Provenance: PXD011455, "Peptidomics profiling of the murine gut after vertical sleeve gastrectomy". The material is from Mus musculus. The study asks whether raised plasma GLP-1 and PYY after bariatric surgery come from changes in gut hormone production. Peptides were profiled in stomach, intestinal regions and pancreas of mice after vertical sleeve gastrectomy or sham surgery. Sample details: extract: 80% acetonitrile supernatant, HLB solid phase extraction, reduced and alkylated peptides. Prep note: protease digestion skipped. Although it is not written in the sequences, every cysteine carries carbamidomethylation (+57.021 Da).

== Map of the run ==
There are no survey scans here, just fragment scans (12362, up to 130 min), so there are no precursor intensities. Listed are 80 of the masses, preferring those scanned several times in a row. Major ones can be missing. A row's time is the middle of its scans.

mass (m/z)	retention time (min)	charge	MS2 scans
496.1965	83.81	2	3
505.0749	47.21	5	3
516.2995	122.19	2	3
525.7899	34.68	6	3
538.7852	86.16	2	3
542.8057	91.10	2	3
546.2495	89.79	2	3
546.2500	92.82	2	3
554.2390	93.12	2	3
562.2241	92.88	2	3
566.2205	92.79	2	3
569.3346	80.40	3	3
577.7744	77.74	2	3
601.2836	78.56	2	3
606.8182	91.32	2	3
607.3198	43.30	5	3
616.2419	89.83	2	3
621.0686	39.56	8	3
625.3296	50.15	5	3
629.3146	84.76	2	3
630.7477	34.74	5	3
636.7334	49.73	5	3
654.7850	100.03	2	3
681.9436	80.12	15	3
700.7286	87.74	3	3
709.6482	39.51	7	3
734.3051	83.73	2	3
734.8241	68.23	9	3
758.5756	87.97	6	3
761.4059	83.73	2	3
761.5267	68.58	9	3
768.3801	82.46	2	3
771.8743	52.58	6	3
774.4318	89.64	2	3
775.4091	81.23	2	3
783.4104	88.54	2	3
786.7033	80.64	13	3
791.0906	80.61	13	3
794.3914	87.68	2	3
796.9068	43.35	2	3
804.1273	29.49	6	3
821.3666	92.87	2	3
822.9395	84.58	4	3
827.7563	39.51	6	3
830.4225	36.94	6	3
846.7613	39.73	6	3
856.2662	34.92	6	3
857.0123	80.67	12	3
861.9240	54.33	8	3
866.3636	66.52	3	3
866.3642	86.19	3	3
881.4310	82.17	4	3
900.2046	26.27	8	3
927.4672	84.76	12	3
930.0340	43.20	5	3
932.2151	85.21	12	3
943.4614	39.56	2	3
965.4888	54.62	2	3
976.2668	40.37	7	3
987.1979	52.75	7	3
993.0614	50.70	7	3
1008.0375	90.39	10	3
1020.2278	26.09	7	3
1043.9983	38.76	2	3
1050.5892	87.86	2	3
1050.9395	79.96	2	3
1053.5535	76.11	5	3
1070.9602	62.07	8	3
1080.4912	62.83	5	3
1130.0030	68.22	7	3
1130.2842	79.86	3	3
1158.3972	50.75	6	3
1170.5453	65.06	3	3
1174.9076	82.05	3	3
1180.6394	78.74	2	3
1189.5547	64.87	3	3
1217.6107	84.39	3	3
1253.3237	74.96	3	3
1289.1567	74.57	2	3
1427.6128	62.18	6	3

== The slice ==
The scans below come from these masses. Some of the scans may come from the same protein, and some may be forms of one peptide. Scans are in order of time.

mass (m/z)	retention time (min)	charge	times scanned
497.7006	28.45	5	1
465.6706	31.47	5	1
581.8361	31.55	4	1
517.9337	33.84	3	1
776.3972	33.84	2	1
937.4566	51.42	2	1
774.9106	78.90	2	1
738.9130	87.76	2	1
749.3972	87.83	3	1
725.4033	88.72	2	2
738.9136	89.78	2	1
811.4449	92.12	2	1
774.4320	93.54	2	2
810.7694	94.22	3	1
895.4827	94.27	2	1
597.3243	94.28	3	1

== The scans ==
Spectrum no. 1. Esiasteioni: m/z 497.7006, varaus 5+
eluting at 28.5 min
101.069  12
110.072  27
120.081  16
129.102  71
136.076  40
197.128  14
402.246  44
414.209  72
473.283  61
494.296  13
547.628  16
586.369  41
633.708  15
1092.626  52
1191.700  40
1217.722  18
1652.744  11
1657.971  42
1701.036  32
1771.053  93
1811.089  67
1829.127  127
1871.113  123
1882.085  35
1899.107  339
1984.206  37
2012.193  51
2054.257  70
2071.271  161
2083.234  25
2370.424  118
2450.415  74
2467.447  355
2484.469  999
Peptide matches: {"AARDNKKTRIIPRHLQLAIRN": "90%"}
Protein: Histone H2A.J (H2aj, Q8R1M2) (or a close relative)
Annotation:
y3	402.25
y4	473.28
y5	586.37
y10	1217.72
y14	1701.04
y15	1829.13
y17	2071.27
b4	414.21
b14	1657.97
b15	1771.05
b16	1899.11
b16+++	633.71
b17	2012.19
b18	2083.23
y17-NH3	2054.26
b16-NH3	1882.09
a16	1871.11
a17	1984.21
precursor-NH3^5	494.30
precursor	2484.47
immonium H	110.07

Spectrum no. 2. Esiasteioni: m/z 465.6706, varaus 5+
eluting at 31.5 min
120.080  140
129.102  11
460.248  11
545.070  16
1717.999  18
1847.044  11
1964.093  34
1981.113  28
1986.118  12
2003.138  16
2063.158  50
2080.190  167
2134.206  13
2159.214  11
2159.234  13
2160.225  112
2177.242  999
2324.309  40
Peptide matches: {"FPVGRVHRLLRKGNYAERVG": "60%", "none of these": "40%"}
Protein: Histone H2A.J (H2aj, Q8R1M2) (or a close relative), if the peptide is right
Annotation:
y4	460.25
y17	1981.11
y18	2080.19
y19	2177.24
y17-NH3	1964.09
y18-NH3	2063.16
y19-H2O	2159.23
y19-NH3	2160.23
b16-H2O	1847.04
precursor	2324.31
immonium F	120.08

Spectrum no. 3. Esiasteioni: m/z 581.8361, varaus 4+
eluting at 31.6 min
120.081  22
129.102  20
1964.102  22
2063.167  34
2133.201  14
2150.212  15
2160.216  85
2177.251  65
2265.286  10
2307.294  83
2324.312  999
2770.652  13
Peptide matches: {"FPVGRVHRLLRKGNYAERVG": "60%", "none of these": "40%"}
Protein: Histone H2A.J (H2aj, Q8R1M2) (or a close relative), if the peptide is right
Annotation:
y19	2177.25
b18	2150.21
y17-NH3	1964.10
y18-NH3	2063.17
y19-NH3	2160.22
b18-NH3	2133.20
precursor	2324.31
immonium F	120.08

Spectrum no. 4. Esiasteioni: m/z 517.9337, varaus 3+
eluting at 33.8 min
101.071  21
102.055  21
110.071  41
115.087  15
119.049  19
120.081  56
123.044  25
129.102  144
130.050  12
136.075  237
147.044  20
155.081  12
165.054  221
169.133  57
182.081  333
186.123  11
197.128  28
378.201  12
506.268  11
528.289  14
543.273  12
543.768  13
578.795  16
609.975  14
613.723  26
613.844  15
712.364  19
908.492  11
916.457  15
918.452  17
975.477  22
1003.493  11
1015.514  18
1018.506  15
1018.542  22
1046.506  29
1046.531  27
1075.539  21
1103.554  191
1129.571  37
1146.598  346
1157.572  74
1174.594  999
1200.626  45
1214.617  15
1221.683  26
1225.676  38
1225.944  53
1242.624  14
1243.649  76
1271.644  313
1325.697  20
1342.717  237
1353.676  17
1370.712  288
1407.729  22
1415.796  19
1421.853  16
Peptide matches: {"KGNYAERVGAGAPVY": "99%"}
Protein: Histone H2A.J (H2aj, Q8R1M2) (or a close relative)
Annotation:
y1	182.08
y3	378.20
b2	186.12
b10	1046.53
b11	1103.55
b12	1174.59
b13	1271.64
b14	1370.71
b11-H2O++	543.27
b11-NH3++	543.77
b12-NH3	1157.57
b12-H2O++	578.80
b14-NH3	1353.68
a10	1018.54
a12	1146.60
a13	1243.65
a14	1342.72
int(PV-CO)	169.13
int(PV)	197.13
immonium E	102.06
immonium Y	136.08

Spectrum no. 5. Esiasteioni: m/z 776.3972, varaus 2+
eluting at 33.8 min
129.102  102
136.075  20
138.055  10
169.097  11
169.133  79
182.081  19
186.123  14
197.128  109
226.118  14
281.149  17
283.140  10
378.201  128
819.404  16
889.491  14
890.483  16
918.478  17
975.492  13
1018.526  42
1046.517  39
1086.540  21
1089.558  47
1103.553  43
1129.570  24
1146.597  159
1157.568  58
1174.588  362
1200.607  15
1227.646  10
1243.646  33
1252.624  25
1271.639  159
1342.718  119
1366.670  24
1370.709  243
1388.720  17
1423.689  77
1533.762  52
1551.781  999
Same neutral mass as scan 4, at another charge and at about the same time. The peaks in common include that scan's b2, b10, b11, b12, b13, b14, y1 and y3.
Peptide matches: {"KGNYAERVGAGAPVY": "99%"}
Protein: Histone H2A.J (H2aj, Q8R1M2) (or a close relative)
Annotation:
y1	182.08
y2	281.15
y3	378.20
y9	889.49
y10	1018.53
y11	1089.56
y12	1252.62
y13	1366.67
y14	1423.69
b2	186.12
b7	819.40
b8	918.48
b9	975.49
b10	1046.52
b11	1103.55
b12	1174.59
b13	1271.64
b14	1370.71
b2-NH3	169.10
b3-NH3	283.14
b11-NH3	1086.54
b12-NH3	1157.57
a8	890.48
a12	1146.60
a13	1243.65
a14	1342.72
precursor	1551.78
int(PV-CO)	169.13
int(PV)	197.13
int(GAP)	226.12
immonium Y	136.08

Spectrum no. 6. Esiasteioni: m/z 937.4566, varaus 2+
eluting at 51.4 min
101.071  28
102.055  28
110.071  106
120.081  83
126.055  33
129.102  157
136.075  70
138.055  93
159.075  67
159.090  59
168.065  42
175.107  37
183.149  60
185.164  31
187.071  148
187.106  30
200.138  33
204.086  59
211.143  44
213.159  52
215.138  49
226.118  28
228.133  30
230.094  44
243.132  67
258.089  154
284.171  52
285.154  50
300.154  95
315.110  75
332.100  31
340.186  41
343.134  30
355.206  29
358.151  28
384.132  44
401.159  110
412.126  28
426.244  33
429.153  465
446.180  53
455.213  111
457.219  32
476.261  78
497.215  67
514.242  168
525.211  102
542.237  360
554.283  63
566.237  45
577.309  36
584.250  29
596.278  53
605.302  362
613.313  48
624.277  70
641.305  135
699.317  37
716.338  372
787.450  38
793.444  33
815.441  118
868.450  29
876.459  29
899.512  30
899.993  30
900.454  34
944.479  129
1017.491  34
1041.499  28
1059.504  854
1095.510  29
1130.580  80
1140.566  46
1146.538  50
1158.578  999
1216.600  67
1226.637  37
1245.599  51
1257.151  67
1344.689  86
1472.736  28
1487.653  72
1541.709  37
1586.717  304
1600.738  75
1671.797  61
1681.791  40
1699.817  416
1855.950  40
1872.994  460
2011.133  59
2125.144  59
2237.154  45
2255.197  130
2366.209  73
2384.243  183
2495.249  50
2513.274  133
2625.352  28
Peptide matches: {"GRYVEPIEDVPCGNIVG": "99%"}
Protein: Elongation factor 2 (Eef2, P58252)
Annotation:
y2	175.11
y7	716.34
b4	476.26
b5	605.30
b7	815.44
b8	944.48
b9	1059.50
b10	1158.58
b14	1586.72
b15	1699.82
y7-NH3	699.32
b9-H2O	1041.50
b10-H2O	1140.57
b15-H2O	1681.79
a5	577.31
a10	1130.58
int(GNI)	285.15
int(PCG)	315.11
int(CGN)	332.10
int(EPI)	340.19
int(PCGN)	429.15
int(PIED)	455.21
int(PCGNI)	542.24
int(PIEDV)	554.28
int(PCGNIV)	641.31
immonium E	102.06
immonium Y	136.08

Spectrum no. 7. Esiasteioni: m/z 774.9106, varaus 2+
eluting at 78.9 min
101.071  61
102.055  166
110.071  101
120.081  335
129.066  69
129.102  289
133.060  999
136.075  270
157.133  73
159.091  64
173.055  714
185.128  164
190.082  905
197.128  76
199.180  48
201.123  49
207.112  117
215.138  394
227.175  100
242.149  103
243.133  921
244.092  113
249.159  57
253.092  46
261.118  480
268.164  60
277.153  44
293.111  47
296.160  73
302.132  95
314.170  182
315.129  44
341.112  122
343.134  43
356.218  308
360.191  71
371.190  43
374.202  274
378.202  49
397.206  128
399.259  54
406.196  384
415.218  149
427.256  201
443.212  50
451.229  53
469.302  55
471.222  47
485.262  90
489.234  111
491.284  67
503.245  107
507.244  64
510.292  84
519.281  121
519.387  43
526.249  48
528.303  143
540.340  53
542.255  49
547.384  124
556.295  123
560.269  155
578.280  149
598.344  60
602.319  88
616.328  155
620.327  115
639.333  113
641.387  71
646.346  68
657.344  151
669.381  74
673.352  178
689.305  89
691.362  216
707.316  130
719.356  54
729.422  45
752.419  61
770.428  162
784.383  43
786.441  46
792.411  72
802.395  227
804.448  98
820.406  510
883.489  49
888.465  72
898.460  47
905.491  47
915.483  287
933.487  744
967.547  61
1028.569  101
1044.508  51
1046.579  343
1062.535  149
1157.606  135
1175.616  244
Peptide matches: {"LEYLTAEILELAGN": "99%"}
Protein: Histone H2A.J (H2aj, Q8R1M2) (or a close relative)
Annotation:
y1	133.06
y2	190.08
y3	261.12
y4	374.20
y5	503.25
y6	616.33
b2	243.13
b3	406.20
b4	519.28
b5	620.33
b6	691.36
b7	820.41
b8	933.49
b9	1046.58
b10	1175.62
y2-NH3	173.06
y3-NH3	244.09
b5-H2O	602.32
b6-H2O	673.35
b7-H2O	802.40
b8-H2O	915.48
b9-H2O	1028.57
b10-H2O	1157.61
a2	215.14
a3	378.20
a4	491.28
a7	792.41
a8	905.49
int(AG-CO)	101.07
int(AG)	129.07
int(LA-CO)	157.13
int(LA)	185.13
int(IL-CO)	199.18
int(IL)	227.18
int(LAG)	242.15
int(YL-CO)	249.16
int(YL)	277.15
int(EY)	293.11
int(AEI-H2O)	296.16
int(TAE)	302.13
int(AEI)	314.17
int(EIL)	356.22
int(ELAG)	371.19
int(LTAE)	415.22
int(AEIL)	427.26
int(ILEL)	469.30
int(EILE)	485.26
int(EYLT)	507.24
immonium E	102.06
immonium Y	136.08

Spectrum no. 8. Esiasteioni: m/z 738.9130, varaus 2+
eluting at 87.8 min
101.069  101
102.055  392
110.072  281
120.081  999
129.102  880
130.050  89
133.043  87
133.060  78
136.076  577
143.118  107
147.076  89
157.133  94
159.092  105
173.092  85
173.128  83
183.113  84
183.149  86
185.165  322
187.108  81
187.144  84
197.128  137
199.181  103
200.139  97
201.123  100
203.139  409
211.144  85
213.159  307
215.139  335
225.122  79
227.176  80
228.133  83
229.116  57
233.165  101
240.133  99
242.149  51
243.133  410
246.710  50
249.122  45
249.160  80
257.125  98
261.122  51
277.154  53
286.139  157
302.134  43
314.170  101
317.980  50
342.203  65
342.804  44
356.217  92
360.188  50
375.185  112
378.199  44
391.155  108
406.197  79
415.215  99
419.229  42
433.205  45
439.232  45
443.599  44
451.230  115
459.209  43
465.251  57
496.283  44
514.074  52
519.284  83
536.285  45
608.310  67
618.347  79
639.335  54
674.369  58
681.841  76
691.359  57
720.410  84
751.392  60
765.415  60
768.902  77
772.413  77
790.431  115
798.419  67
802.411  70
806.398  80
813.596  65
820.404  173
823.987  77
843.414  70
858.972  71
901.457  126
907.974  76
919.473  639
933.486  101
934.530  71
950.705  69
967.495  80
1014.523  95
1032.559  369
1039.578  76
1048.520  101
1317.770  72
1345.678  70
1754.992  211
Peptide matches: {"VLEYLTAEILELA": "99%"}
Protein: Histone H2A.J (H2aj, Q8R1M2) (or a close relative)
Annotation:
y2	203.14
b2	213.16
b3	342.20
b5	618.35
b7	790.43
b8	919.47
b9	1032.56
y3-H2O	314.17
b7-H2O	772.41
b8-H2O	901.46
a2	185.17
int(TAE)	302.13
int(EIL)	356.22
int(YLT-H2O)	360.19
int(YLT)	378.20
int(LEY)	406.20
int(LTAE)	415.22
int(LEYL)	519.28
immonium E	102.06
immonium Y	136.08

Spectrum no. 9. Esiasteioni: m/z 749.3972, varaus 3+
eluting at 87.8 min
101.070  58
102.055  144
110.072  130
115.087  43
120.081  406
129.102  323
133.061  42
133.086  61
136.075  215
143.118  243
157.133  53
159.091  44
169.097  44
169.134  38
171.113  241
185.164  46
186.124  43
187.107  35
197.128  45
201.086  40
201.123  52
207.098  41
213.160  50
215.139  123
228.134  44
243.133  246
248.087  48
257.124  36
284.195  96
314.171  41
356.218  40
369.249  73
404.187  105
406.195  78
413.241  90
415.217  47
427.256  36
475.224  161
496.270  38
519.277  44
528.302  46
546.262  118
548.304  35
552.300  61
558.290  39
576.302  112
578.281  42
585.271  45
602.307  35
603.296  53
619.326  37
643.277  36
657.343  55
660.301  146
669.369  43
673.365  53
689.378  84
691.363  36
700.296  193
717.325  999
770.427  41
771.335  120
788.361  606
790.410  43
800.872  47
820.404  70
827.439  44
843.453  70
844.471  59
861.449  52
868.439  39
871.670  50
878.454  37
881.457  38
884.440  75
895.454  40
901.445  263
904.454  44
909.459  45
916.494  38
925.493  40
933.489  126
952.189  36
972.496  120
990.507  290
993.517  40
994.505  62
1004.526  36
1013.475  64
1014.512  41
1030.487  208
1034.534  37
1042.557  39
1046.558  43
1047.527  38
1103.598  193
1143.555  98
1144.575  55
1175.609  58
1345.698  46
Peptide matches: {"AVLEYLTAEILELAGNAARDN": "99%"}
Protein: Histone H2A.J (H2aj, Q8R1M2) (or a close relative)
Annotation:
y1	133.06
y2	248.09
y3	404.19
y4	475.22
y5	546.26
y6	660.30
y7	717.33
y8	788.36
y9	901.45
y10	1030.49
b2	171.11
b3	284.20
b4	413.24
b5	576.30
b6	689.38
b9	990.51
b10	1103.60
y6-NH3	643.28
y7-NH3	700.30
y8-NH3	771.34
b5-H2O	558.29
b8-H2O	843.45
b9-H2O	972.50
a2	143.12
a5	548.30
int(VL-CO)	185.16
int(LT-H2O)	197.13
int(AE)	201.09
int(VL)	213.16
int(LT)	215.14
int(LE)	243.13
int(NAA)	257.12
int(AEI)	314.17
int(EIL)	356.22
int(LEY)	406.20
int(LTAE)	415.22
int(AEIL)	427.26
int(LEYL)	519.28
immonium E	102.06
immonium Y	136.08

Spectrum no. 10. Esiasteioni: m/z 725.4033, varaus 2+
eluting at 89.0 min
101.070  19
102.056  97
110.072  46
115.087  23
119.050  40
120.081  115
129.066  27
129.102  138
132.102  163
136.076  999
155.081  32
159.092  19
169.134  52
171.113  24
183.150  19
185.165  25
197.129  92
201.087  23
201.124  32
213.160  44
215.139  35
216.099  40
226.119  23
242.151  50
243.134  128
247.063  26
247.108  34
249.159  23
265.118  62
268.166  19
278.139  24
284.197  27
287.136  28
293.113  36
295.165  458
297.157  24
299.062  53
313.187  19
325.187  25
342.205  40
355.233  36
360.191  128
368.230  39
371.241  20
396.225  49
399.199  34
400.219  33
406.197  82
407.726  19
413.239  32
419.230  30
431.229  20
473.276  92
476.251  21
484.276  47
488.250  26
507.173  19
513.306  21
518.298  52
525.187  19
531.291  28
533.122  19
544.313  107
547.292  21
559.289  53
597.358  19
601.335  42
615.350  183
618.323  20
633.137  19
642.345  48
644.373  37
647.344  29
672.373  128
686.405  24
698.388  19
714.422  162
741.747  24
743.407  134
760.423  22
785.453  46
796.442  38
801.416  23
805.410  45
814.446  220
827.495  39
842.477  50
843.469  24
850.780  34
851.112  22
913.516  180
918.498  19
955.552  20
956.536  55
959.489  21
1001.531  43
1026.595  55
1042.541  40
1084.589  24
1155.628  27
Peptide matches: {"AGAPVYLAAVLEYL": "99%"}
Protein: Histone H2A.J (H2aj, Q8R1M2) (or a close relative)
Annotation:
y1	132.10
y2	295.17
b2	129.07
b4	297.16
b5	396.23
b6	559.29
b7	672.37
b8	743.41
b9	814.45
b10	913.52
b11	1026.60
y3-H2O	406.20
y7-H2O	760.42
b9-H2O	796.44
a2	101.07
a5	368.23
a6	531.29
a7	644.37
int(PV-CO)	169.13
int(AV)	171.11
int(VL-CO)	185.17
int(PV)	197.13
int(VL)	213.16
int(LE-CO)	215.14
int(GAP)	226.12
int(AAV)	242.15
int(LE)	243.13
int(EY-CO)	265.12
int(APV)	268.17
int(AVL)	284.20
int(EY)	293.11
int(GAPV)	325.19
int(VLE)	342.21
int(LAAV)	355.23
int(PVY)	360.19
int(AVLE)	413.24
int(YLAA)	419.23
int(APVY)	431.23
int(PVYL)	473.28
int(PVYLA)	544.31
int(PVYLAA)	615.35
immonium E	102.06
immonium Y	136.08

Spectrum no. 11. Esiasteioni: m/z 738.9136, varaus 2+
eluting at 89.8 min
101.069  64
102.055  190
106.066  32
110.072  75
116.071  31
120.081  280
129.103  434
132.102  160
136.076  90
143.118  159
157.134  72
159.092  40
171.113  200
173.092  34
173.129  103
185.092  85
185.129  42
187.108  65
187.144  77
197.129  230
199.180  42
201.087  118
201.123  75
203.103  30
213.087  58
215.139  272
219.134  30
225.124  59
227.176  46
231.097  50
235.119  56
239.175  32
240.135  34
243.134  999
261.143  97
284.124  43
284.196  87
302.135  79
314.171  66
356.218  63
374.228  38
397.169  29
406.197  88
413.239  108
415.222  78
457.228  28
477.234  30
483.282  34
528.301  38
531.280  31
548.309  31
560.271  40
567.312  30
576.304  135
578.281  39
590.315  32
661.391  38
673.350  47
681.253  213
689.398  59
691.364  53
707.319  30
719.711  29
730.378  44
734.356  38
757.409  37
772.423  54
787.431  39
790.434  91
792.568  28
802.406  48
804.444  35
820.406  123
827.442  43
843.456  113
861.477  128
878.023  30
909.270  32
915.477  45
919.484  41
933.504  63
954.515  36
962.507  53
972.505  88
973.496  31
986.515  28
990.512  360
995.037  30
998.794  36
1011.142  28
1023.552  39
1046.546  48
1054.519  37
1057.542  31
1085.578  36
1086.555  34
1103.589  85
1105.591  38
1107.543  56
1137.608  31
Against scan 9, the neutral mass is about 769.36 Da lighter. Shared peaks include scan 9's b2, b3, b4, b5, b9 and b10.
Peptide matches: {"AVLEYLTAEILEL": "99%"}
Protein: Histone H2A.J (H2aj, Q8R1M2) (or a close relative)
Annotation:
y1	132.10
y2	261.14
y3	374.23
b2	171.11
b3	284.20
b4	413.24
b5	576.30
b7	790.43
b8	861.48
b9	990.51
b10	1103.59
y2-H2O	243.13
y3-H2O	356.22
b7-H2O	772.42
b8-H2O	843.46
b9-H2O	972.51
b10-H2O	1085.58
a2	143.12
a5	548.31
int(TAE-H2O)	284.12
int(TAE)	302.14
int(AEI)	314.17
int(LEY)	406.20
immonium E	102.06
immonium Y	136.08

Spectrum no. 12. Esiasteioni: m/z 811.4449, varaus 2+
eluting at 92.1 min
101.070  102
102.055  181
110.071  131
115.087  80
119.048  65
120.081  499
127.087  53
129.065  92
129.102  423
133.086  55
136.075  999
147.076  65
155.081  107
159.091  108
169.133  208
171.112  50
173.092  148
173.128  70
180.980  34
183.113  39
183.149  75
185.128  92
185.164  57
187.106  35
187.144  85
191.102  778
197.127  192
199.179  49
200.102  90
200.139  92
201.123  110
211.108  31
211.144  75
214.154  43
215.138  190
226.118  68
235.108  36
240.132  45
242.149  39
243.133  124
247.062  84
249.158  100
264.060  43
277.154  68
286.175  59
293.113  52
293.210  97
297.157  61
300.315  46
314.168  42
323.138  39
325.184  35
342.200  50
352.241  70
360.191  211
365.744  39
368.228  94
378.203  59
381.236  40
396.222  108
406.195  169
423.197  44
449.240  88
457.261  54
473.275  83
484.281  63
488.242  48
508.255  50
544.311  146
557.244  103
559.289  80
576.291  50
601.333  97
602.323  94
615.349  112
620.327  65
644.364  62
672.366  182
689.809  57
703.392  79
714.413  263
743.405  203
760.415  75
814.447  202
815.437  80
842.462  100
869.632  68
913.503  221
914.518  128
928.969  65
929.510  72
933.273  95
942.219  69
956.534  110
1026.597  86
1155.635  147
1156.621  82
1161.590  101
Against scan 10, this peptide measures about 172.08 Da heavier. The peaks in common include that scan's b4, b5, b6, b7, b8, b9, b10 and b11.
Peptide matches: {"AGAPVYLAAVLEYLTA": "99%"}
Protein: Histone H2A.J (H2aj, Q8R1M2) (or a close relative)
Annotation:
y2	191.10
b2	129.07
b3	200.10
b4	297.16
b5	396.22
b6	559.29
b7	672.37
b8	743.41
b9	814.45
b10	913.50
b11	1026.60
b12	1155.64
y2-H2O	173.09
y3-H2O	286.18
y4-H2O	449.24
a2	101.07
a5	368.23
int(GAP)	226.12
int(AAV)	242.15
int(GAPV)	325.18
int(VLE)	342.20
int(PVY)	360.19
int(YLT)	378.20
int(LEY)	406.20
int(PVYL)	473.28
int(PVYLA)	544.31
int(PVYLAA)	615.35
immonium E	102.06
immonium Y	136.08

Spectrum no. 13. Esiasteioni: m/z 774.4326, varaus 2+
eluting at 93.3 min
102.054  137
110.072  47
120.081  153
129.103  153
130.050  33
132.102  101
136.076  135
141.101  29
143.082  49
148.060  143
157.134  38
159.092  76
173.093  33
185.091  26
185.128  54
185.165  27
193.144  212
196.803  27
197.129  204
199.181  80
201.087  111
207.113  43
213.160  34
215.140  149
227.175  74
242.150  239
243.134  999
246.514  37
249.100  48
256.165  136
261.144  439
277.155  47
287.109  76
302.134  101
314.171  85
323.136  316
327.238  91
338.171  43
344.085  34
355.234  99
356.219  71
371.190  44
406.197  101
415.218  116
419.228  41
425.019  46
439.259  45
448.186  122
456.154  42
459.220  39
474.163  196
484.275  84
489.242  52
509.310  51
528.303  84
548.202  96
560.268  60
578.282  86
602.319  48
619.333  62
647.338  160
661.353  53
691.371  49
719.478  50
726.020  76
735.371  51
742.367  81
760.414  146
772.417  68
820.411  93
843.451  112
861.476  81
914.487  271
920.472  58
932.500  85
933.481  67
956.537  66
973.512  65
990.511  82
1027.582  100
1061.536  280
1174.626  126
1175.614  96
Relative to scan 11, the neutral mass is about 71.04 Da heavier. Recurring here: that scan's y1 and y2. Moved by the same mass: that scan's b2 to 242.15 (b3 here), b3 to 355.23 (b4 here), b4 to 484.28 (b5 here), b5 to 647.34 (b6 here), b7 to 861.48 (b8 here).
Peptide matches: {"AAVLEYLTAEILEL": "99%"}
Protein: Histone H2A.J (H2aj, Q8R1M2) (or a close relative)
Annotation:
y1	132.10
y2	261.14
b2	143.08
b3	242.15
b4	355.23
b5	484.28
b6	647.34
b7	760.41
b8	861.48
b9	932.50
b10	1061.54
b11	1174.63
y2-H2O	243.13
y3-H2O	356.22
y10-H2O	1175.61
b8-H2O	843.45
b9-H2O	914.49
a4	327.24
int(TA)	173.09
int(VL-CO)	185.17
int(LT-H2O)	197.13
int(IL-CO)	199.18
int(AE)	201.09
int(VL)	213.16
int(LT)	215.14
int(IL)	227.18
int(YL)	277.16
int(TAE)	302.13
int(AEI)	314.17
int(LEY)	406.20
int(LTAE)	415.22
immonium E	102.05
immonium Y	136.08

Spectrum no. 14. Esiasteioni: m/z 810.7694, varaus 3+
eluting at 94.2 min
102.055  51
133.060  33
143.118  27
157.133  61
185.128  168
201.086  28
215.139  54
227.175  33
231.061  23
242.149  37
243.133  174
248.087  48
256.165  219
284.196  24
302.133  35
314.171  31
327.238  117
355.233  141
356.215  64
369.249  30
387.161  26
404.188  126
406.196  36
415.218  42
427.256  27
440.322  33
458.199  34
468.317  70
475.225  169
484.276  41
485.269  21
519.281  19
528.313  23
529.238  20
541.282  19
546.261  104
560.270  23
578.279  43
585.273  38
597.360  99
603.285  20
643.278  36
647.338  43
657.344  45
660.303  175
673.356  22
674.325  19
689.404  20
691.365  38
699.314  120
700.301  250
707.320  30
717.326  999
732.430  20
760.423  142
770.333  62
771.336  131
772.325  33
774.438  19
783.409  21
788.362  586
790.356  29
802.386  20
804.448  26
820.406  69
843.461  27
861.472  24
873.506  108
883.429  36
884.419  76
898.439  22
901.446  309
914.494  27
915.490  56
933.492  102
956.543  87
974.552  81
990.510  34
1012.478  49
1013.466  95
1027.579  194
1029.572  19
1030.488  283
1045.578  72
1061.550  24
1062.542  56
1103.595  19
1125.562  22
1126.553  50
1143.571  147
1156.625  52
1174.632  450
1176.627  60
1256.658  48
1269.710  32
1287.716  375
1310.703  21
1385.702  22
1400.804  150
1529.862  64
Relative to scan 9, the neutral mass is about 184.12 Da heavier. Recurring here: that scan's y3, y4, y5, y6, y7, y8, y9 and y10. Shifted by that mass: scan 9's b2 to 355.23 (b4 here), b3 to 468.32 (b5 here), b4 to 597.36 (b6 here), b5 to 760.42 (b7 here), b6 to 873.51 (b8 here).
Peptide matches: {"LAAVLEYLTAEILELAGNAARDN": "99%"}
Protein: Histone H2A.J (H2aj, Q8R1M2) (or a close relative)
Annotation:
y1	133.06
y2	248.09
y3	404.19
y4	475.23
y5	546.26
y6	660.30
y7	717.33
y8	788.36
y9	901.45
y10	1030.49
y11	1143.57
y12	1256.66
y13	1385.70
b2	185.13
b3	256.17
b4	355.23
b5	468.32
b6	597.36
b7	760.42
b8	873.51
b9	974.55
b11	1174.63
b12	1287.72
b13	1400.80
y2-NH3	231.06
y3-NH3	387.16
y4-NH3	458.20
y5-NH3	529.24
y6-NH3	643.28
y7-H2O	699.31
y7-NH3	700.30
y8-NH3	771.34
y9-H2O	883.43
y9-NH3	884.42
y10-H2O	1012.48
y10-NH3	1013.47
y11-H2O	1125.56
y11-NH3	1126.55
b9-H2O	956.54
b10-H2O	1027.58
b11-H2O	1156.63
b12-H2O	1269.71
a2	157.13
a4	327.24
a5	440.32
a7	732.43
int(AE)	201.09
int(LT)	215.14
int(IL)	227.18
int(AAV)	242.15
int(LE)	243.13
int(AVL)	284.20
int(TAE)	302.13
int(AEI)	314.17
int(EIL)	356.22
int(LEY)	406.20
int(LTAE)	415.22
int(AEIL)	427.26
int(LEYL)	519.28
immonium E	102.06

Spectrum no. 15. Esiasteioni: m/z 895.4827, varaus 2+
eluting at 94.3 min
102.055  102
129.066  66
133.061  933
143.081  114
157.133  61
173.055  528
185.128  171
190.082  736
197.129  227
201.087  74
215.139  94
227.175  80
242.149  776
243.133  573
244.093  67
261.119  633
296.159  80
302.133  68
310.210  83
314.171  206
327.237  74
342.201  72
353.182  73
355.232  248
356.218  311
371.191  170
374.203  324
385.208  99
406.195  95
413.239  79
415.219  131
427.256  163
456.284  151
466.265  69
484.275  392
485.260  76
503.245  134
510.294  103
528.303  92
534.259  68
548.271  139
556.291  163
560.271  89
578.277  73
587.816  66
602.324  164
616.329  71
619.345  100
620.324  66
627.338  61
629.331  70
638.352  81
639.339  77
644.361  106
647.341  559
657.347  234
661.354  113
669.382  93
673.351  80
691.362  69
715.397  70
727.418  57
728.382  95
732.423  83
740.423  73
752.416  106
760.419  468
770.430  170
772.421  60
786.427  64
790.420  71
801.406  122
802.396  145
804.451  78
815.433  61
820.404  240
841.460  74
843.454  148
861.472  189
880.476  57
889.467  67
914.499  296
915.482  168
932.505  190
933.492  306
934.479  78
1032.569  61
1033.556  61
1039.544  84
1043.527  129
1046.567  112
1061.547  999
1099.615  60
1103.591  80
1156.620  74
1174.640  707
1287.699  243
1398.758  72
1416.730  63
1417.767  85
Relative to scan 7, the neutral mass is about 241.14 Da heavier. Recurring here: that scan's y1, y2, y3, y4, y5 and y6. Moved by the same mass: that scan's b2 to 484.28 (b5 here), b3 to 647.34 (b6 here), b4 to 760.42 (b7 here), b5 to 861.47 (b8 here), b6 to 932.51 (b9 here).
Peptide matches: {"AAVLEYLTAEILELAGN": "99%"}
Protein: Histone H2A.J (H2aj, Q8R1M2) (or a close relative)
Annotation:
y1	133.06
y2	190.08
y3	261.12
y4	374.20
y5	503.25
y6	616.33
b2	143.08
b3	242.15
b4	355.23
b5	484.28
b6	647.34
b7	760.42
b8	861.47
b9	932.51
b10	1061.55
b11	1174.64
y2-NH3	173.06
y3-NH3	244.09
b5-H2O	466.27
b6-H2O	629.33
b8-H2O	843.45
b9-H2O	914.50
b10-H2O	1043.53
b11-H2O	1156.62
b13-H2O	1398.76
a4	327.24
a5	456.28
a6	619.35
a7	732.42
a10	1033.56
int(AG)	129.07
int(LA-CO)	157.13
int(LA)	185.13
int(LT-H2O)	197.13
int(AE)	201.09
int(LT)	215.14
int(IL)	227.18
int(LE)	243.13
int(AEI-H2O)	296.16
int(TAE)	302.13
int(AEI)	314.17
int(VLE)	342.20
int(EIL)	356.22
int(ELAG)	371.19
int(LEY)	406.20
int(AVLE)	413.24
int(LTAE)	415.22
int(AEIL)	427.26
int(EILE)	485.26
immonium E	102.06

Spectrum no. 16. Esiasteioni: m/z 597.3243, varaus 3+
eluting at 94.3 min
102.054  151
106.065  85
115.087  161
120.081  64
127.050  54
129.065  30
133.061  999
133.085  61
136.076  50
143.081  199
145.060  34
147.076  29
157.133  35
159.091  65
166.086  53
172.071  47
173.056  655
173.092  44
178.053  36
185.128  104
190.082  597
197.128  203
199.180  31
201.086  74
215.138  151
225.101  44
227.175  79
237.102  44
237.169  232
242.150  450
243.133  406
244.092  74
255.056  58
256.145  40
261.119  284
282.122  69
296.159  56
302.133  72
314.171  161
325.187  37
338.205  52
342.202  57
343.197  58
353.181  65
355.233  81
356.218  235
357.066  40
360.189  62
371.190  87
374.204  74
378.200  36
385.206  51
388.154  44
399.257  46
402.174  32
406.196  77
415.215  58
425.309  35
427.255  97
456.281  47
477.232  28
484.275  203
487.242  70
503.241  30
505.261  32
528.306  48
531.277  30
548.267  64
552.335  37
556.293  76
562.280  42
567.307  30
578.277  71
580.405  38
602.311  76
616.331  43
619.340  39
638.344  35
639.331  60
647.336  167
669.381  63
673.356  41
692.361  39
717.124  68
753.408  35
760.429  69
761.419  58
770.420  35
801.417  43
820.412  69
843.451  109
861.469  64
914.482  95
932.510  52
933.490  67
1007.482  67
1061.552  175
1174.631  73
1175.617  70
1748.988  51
Same neutral mass as scan 15, in a different charge state and at about the same time. Shared peaks include scan 15's b10, b11, y1, y2, y3, y4, y5 and y6.
Peptide matches: {"AAVLEYLTAEILELAGN": "99%"}
Protein: Histone H2A.J (H2aj, Q8R1M2) (or a close relative)
Annotation:
y1	133.06
y2	190.08
y3	261.12
y4	374.20
y5	503.24
y6	616.33
b2	143.08
b3	242.15
b4	355.23
b5	484.28
b6	647.34
b7	760.43
b8	861.47
b9	932.51
b10	1061.55
b11	1174.63
y2-H2O	172.07
y2-NH3	173.06
y3-NH3	244.09
b8-H2O	843.45
a2	115.09
a5	456.28
a6	619.34
int(AG)	129.07
int(LA-CO)	157.13
int(TA)	173.09
int(LA)	185.13
int(LT-H2O)	197.13
int(IL-CO)	199.18
int(AE)	201.09
int(LT)	215.14
int(IL)	227.18
int(LE)	243.13
int(AEI-H2O)	296.16
int(TAE)	302.13
int(AEI)	314.17
int(EIL-H2O)	338.21
int(VLE)	342.20
int(EIL)	356.22
int(YLT-H2O)	360.19
int(ELAG)	371.19
int(YLT)	378.20
int(LEY)	406.20
int(LTAE)	415.22
int(AEIL)	427.26
int(VLEY)	505.26
immonium E	102.05
immonium Y	136.08

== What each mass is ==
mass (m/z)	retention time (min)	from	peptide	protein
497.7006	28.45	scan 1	AARDNKKTRIIPRHLQLAIRN	H2aj (or a close relative)
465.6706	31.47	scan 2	FPVGRVHRLLRKGNYAERVG (uncertain)	H2aj (or a close relative), if the peptide is right
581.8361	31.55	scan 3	FPVGRVHRLLRKGNYAERVG (uncertain)	H2aj (or a close relative), if the peptide is right
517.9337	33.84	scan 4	KGNYAERVGAGAPVY	H2aj (or a close relative)
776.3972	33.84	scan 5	KGNYAERVGAGAPVY	H2aj (or a close relative)
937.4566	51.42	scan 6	GRYVEPIEDVPCGNIVG	Eef2
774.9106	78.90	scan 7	LEYLTAEILELAGN	H2aj (or a close relative)
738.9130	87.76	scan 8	VLEYLTAEILELA	H2aj (or a close relative)
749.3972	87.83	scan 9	AVLEYLTAEILELAGNAARDN	H2aj (or a close relative)
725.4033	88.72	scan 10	AGAPVYLAAVLEYL	H2aj (or a close relative)
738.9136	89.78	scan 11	AVLEYLTAEILEL	H2aj (or a close relative)
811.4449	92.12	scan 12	AGAPVYLAAVLEYLTA	H2aj (or a close relative)
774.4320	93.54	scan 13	AAVLEYLTAEILEL	H2aj (or a close relative)
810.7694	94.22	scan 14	LAAVLEYLTAEILELAGNAARDN	H2aj (or a close relative)
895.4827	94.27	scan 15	AAVLEYLTAEILELAGN	H2aj (or a close relative)
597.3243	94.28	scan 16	AAVLEYLTAEILELAGN	H2aj (or a close relative)

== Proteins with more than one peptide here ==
- Scans 1, 4, 5, 7, 8, 9, 10, 11, 12, 13, 14, 15 and 16: 11 peptides of Histone H2A.J (H2aj, Q8R1M2). These scans cover residues 37-90 of its 129 residues. Each could also come from a close relative. Scans 2 and 3 may belong here too.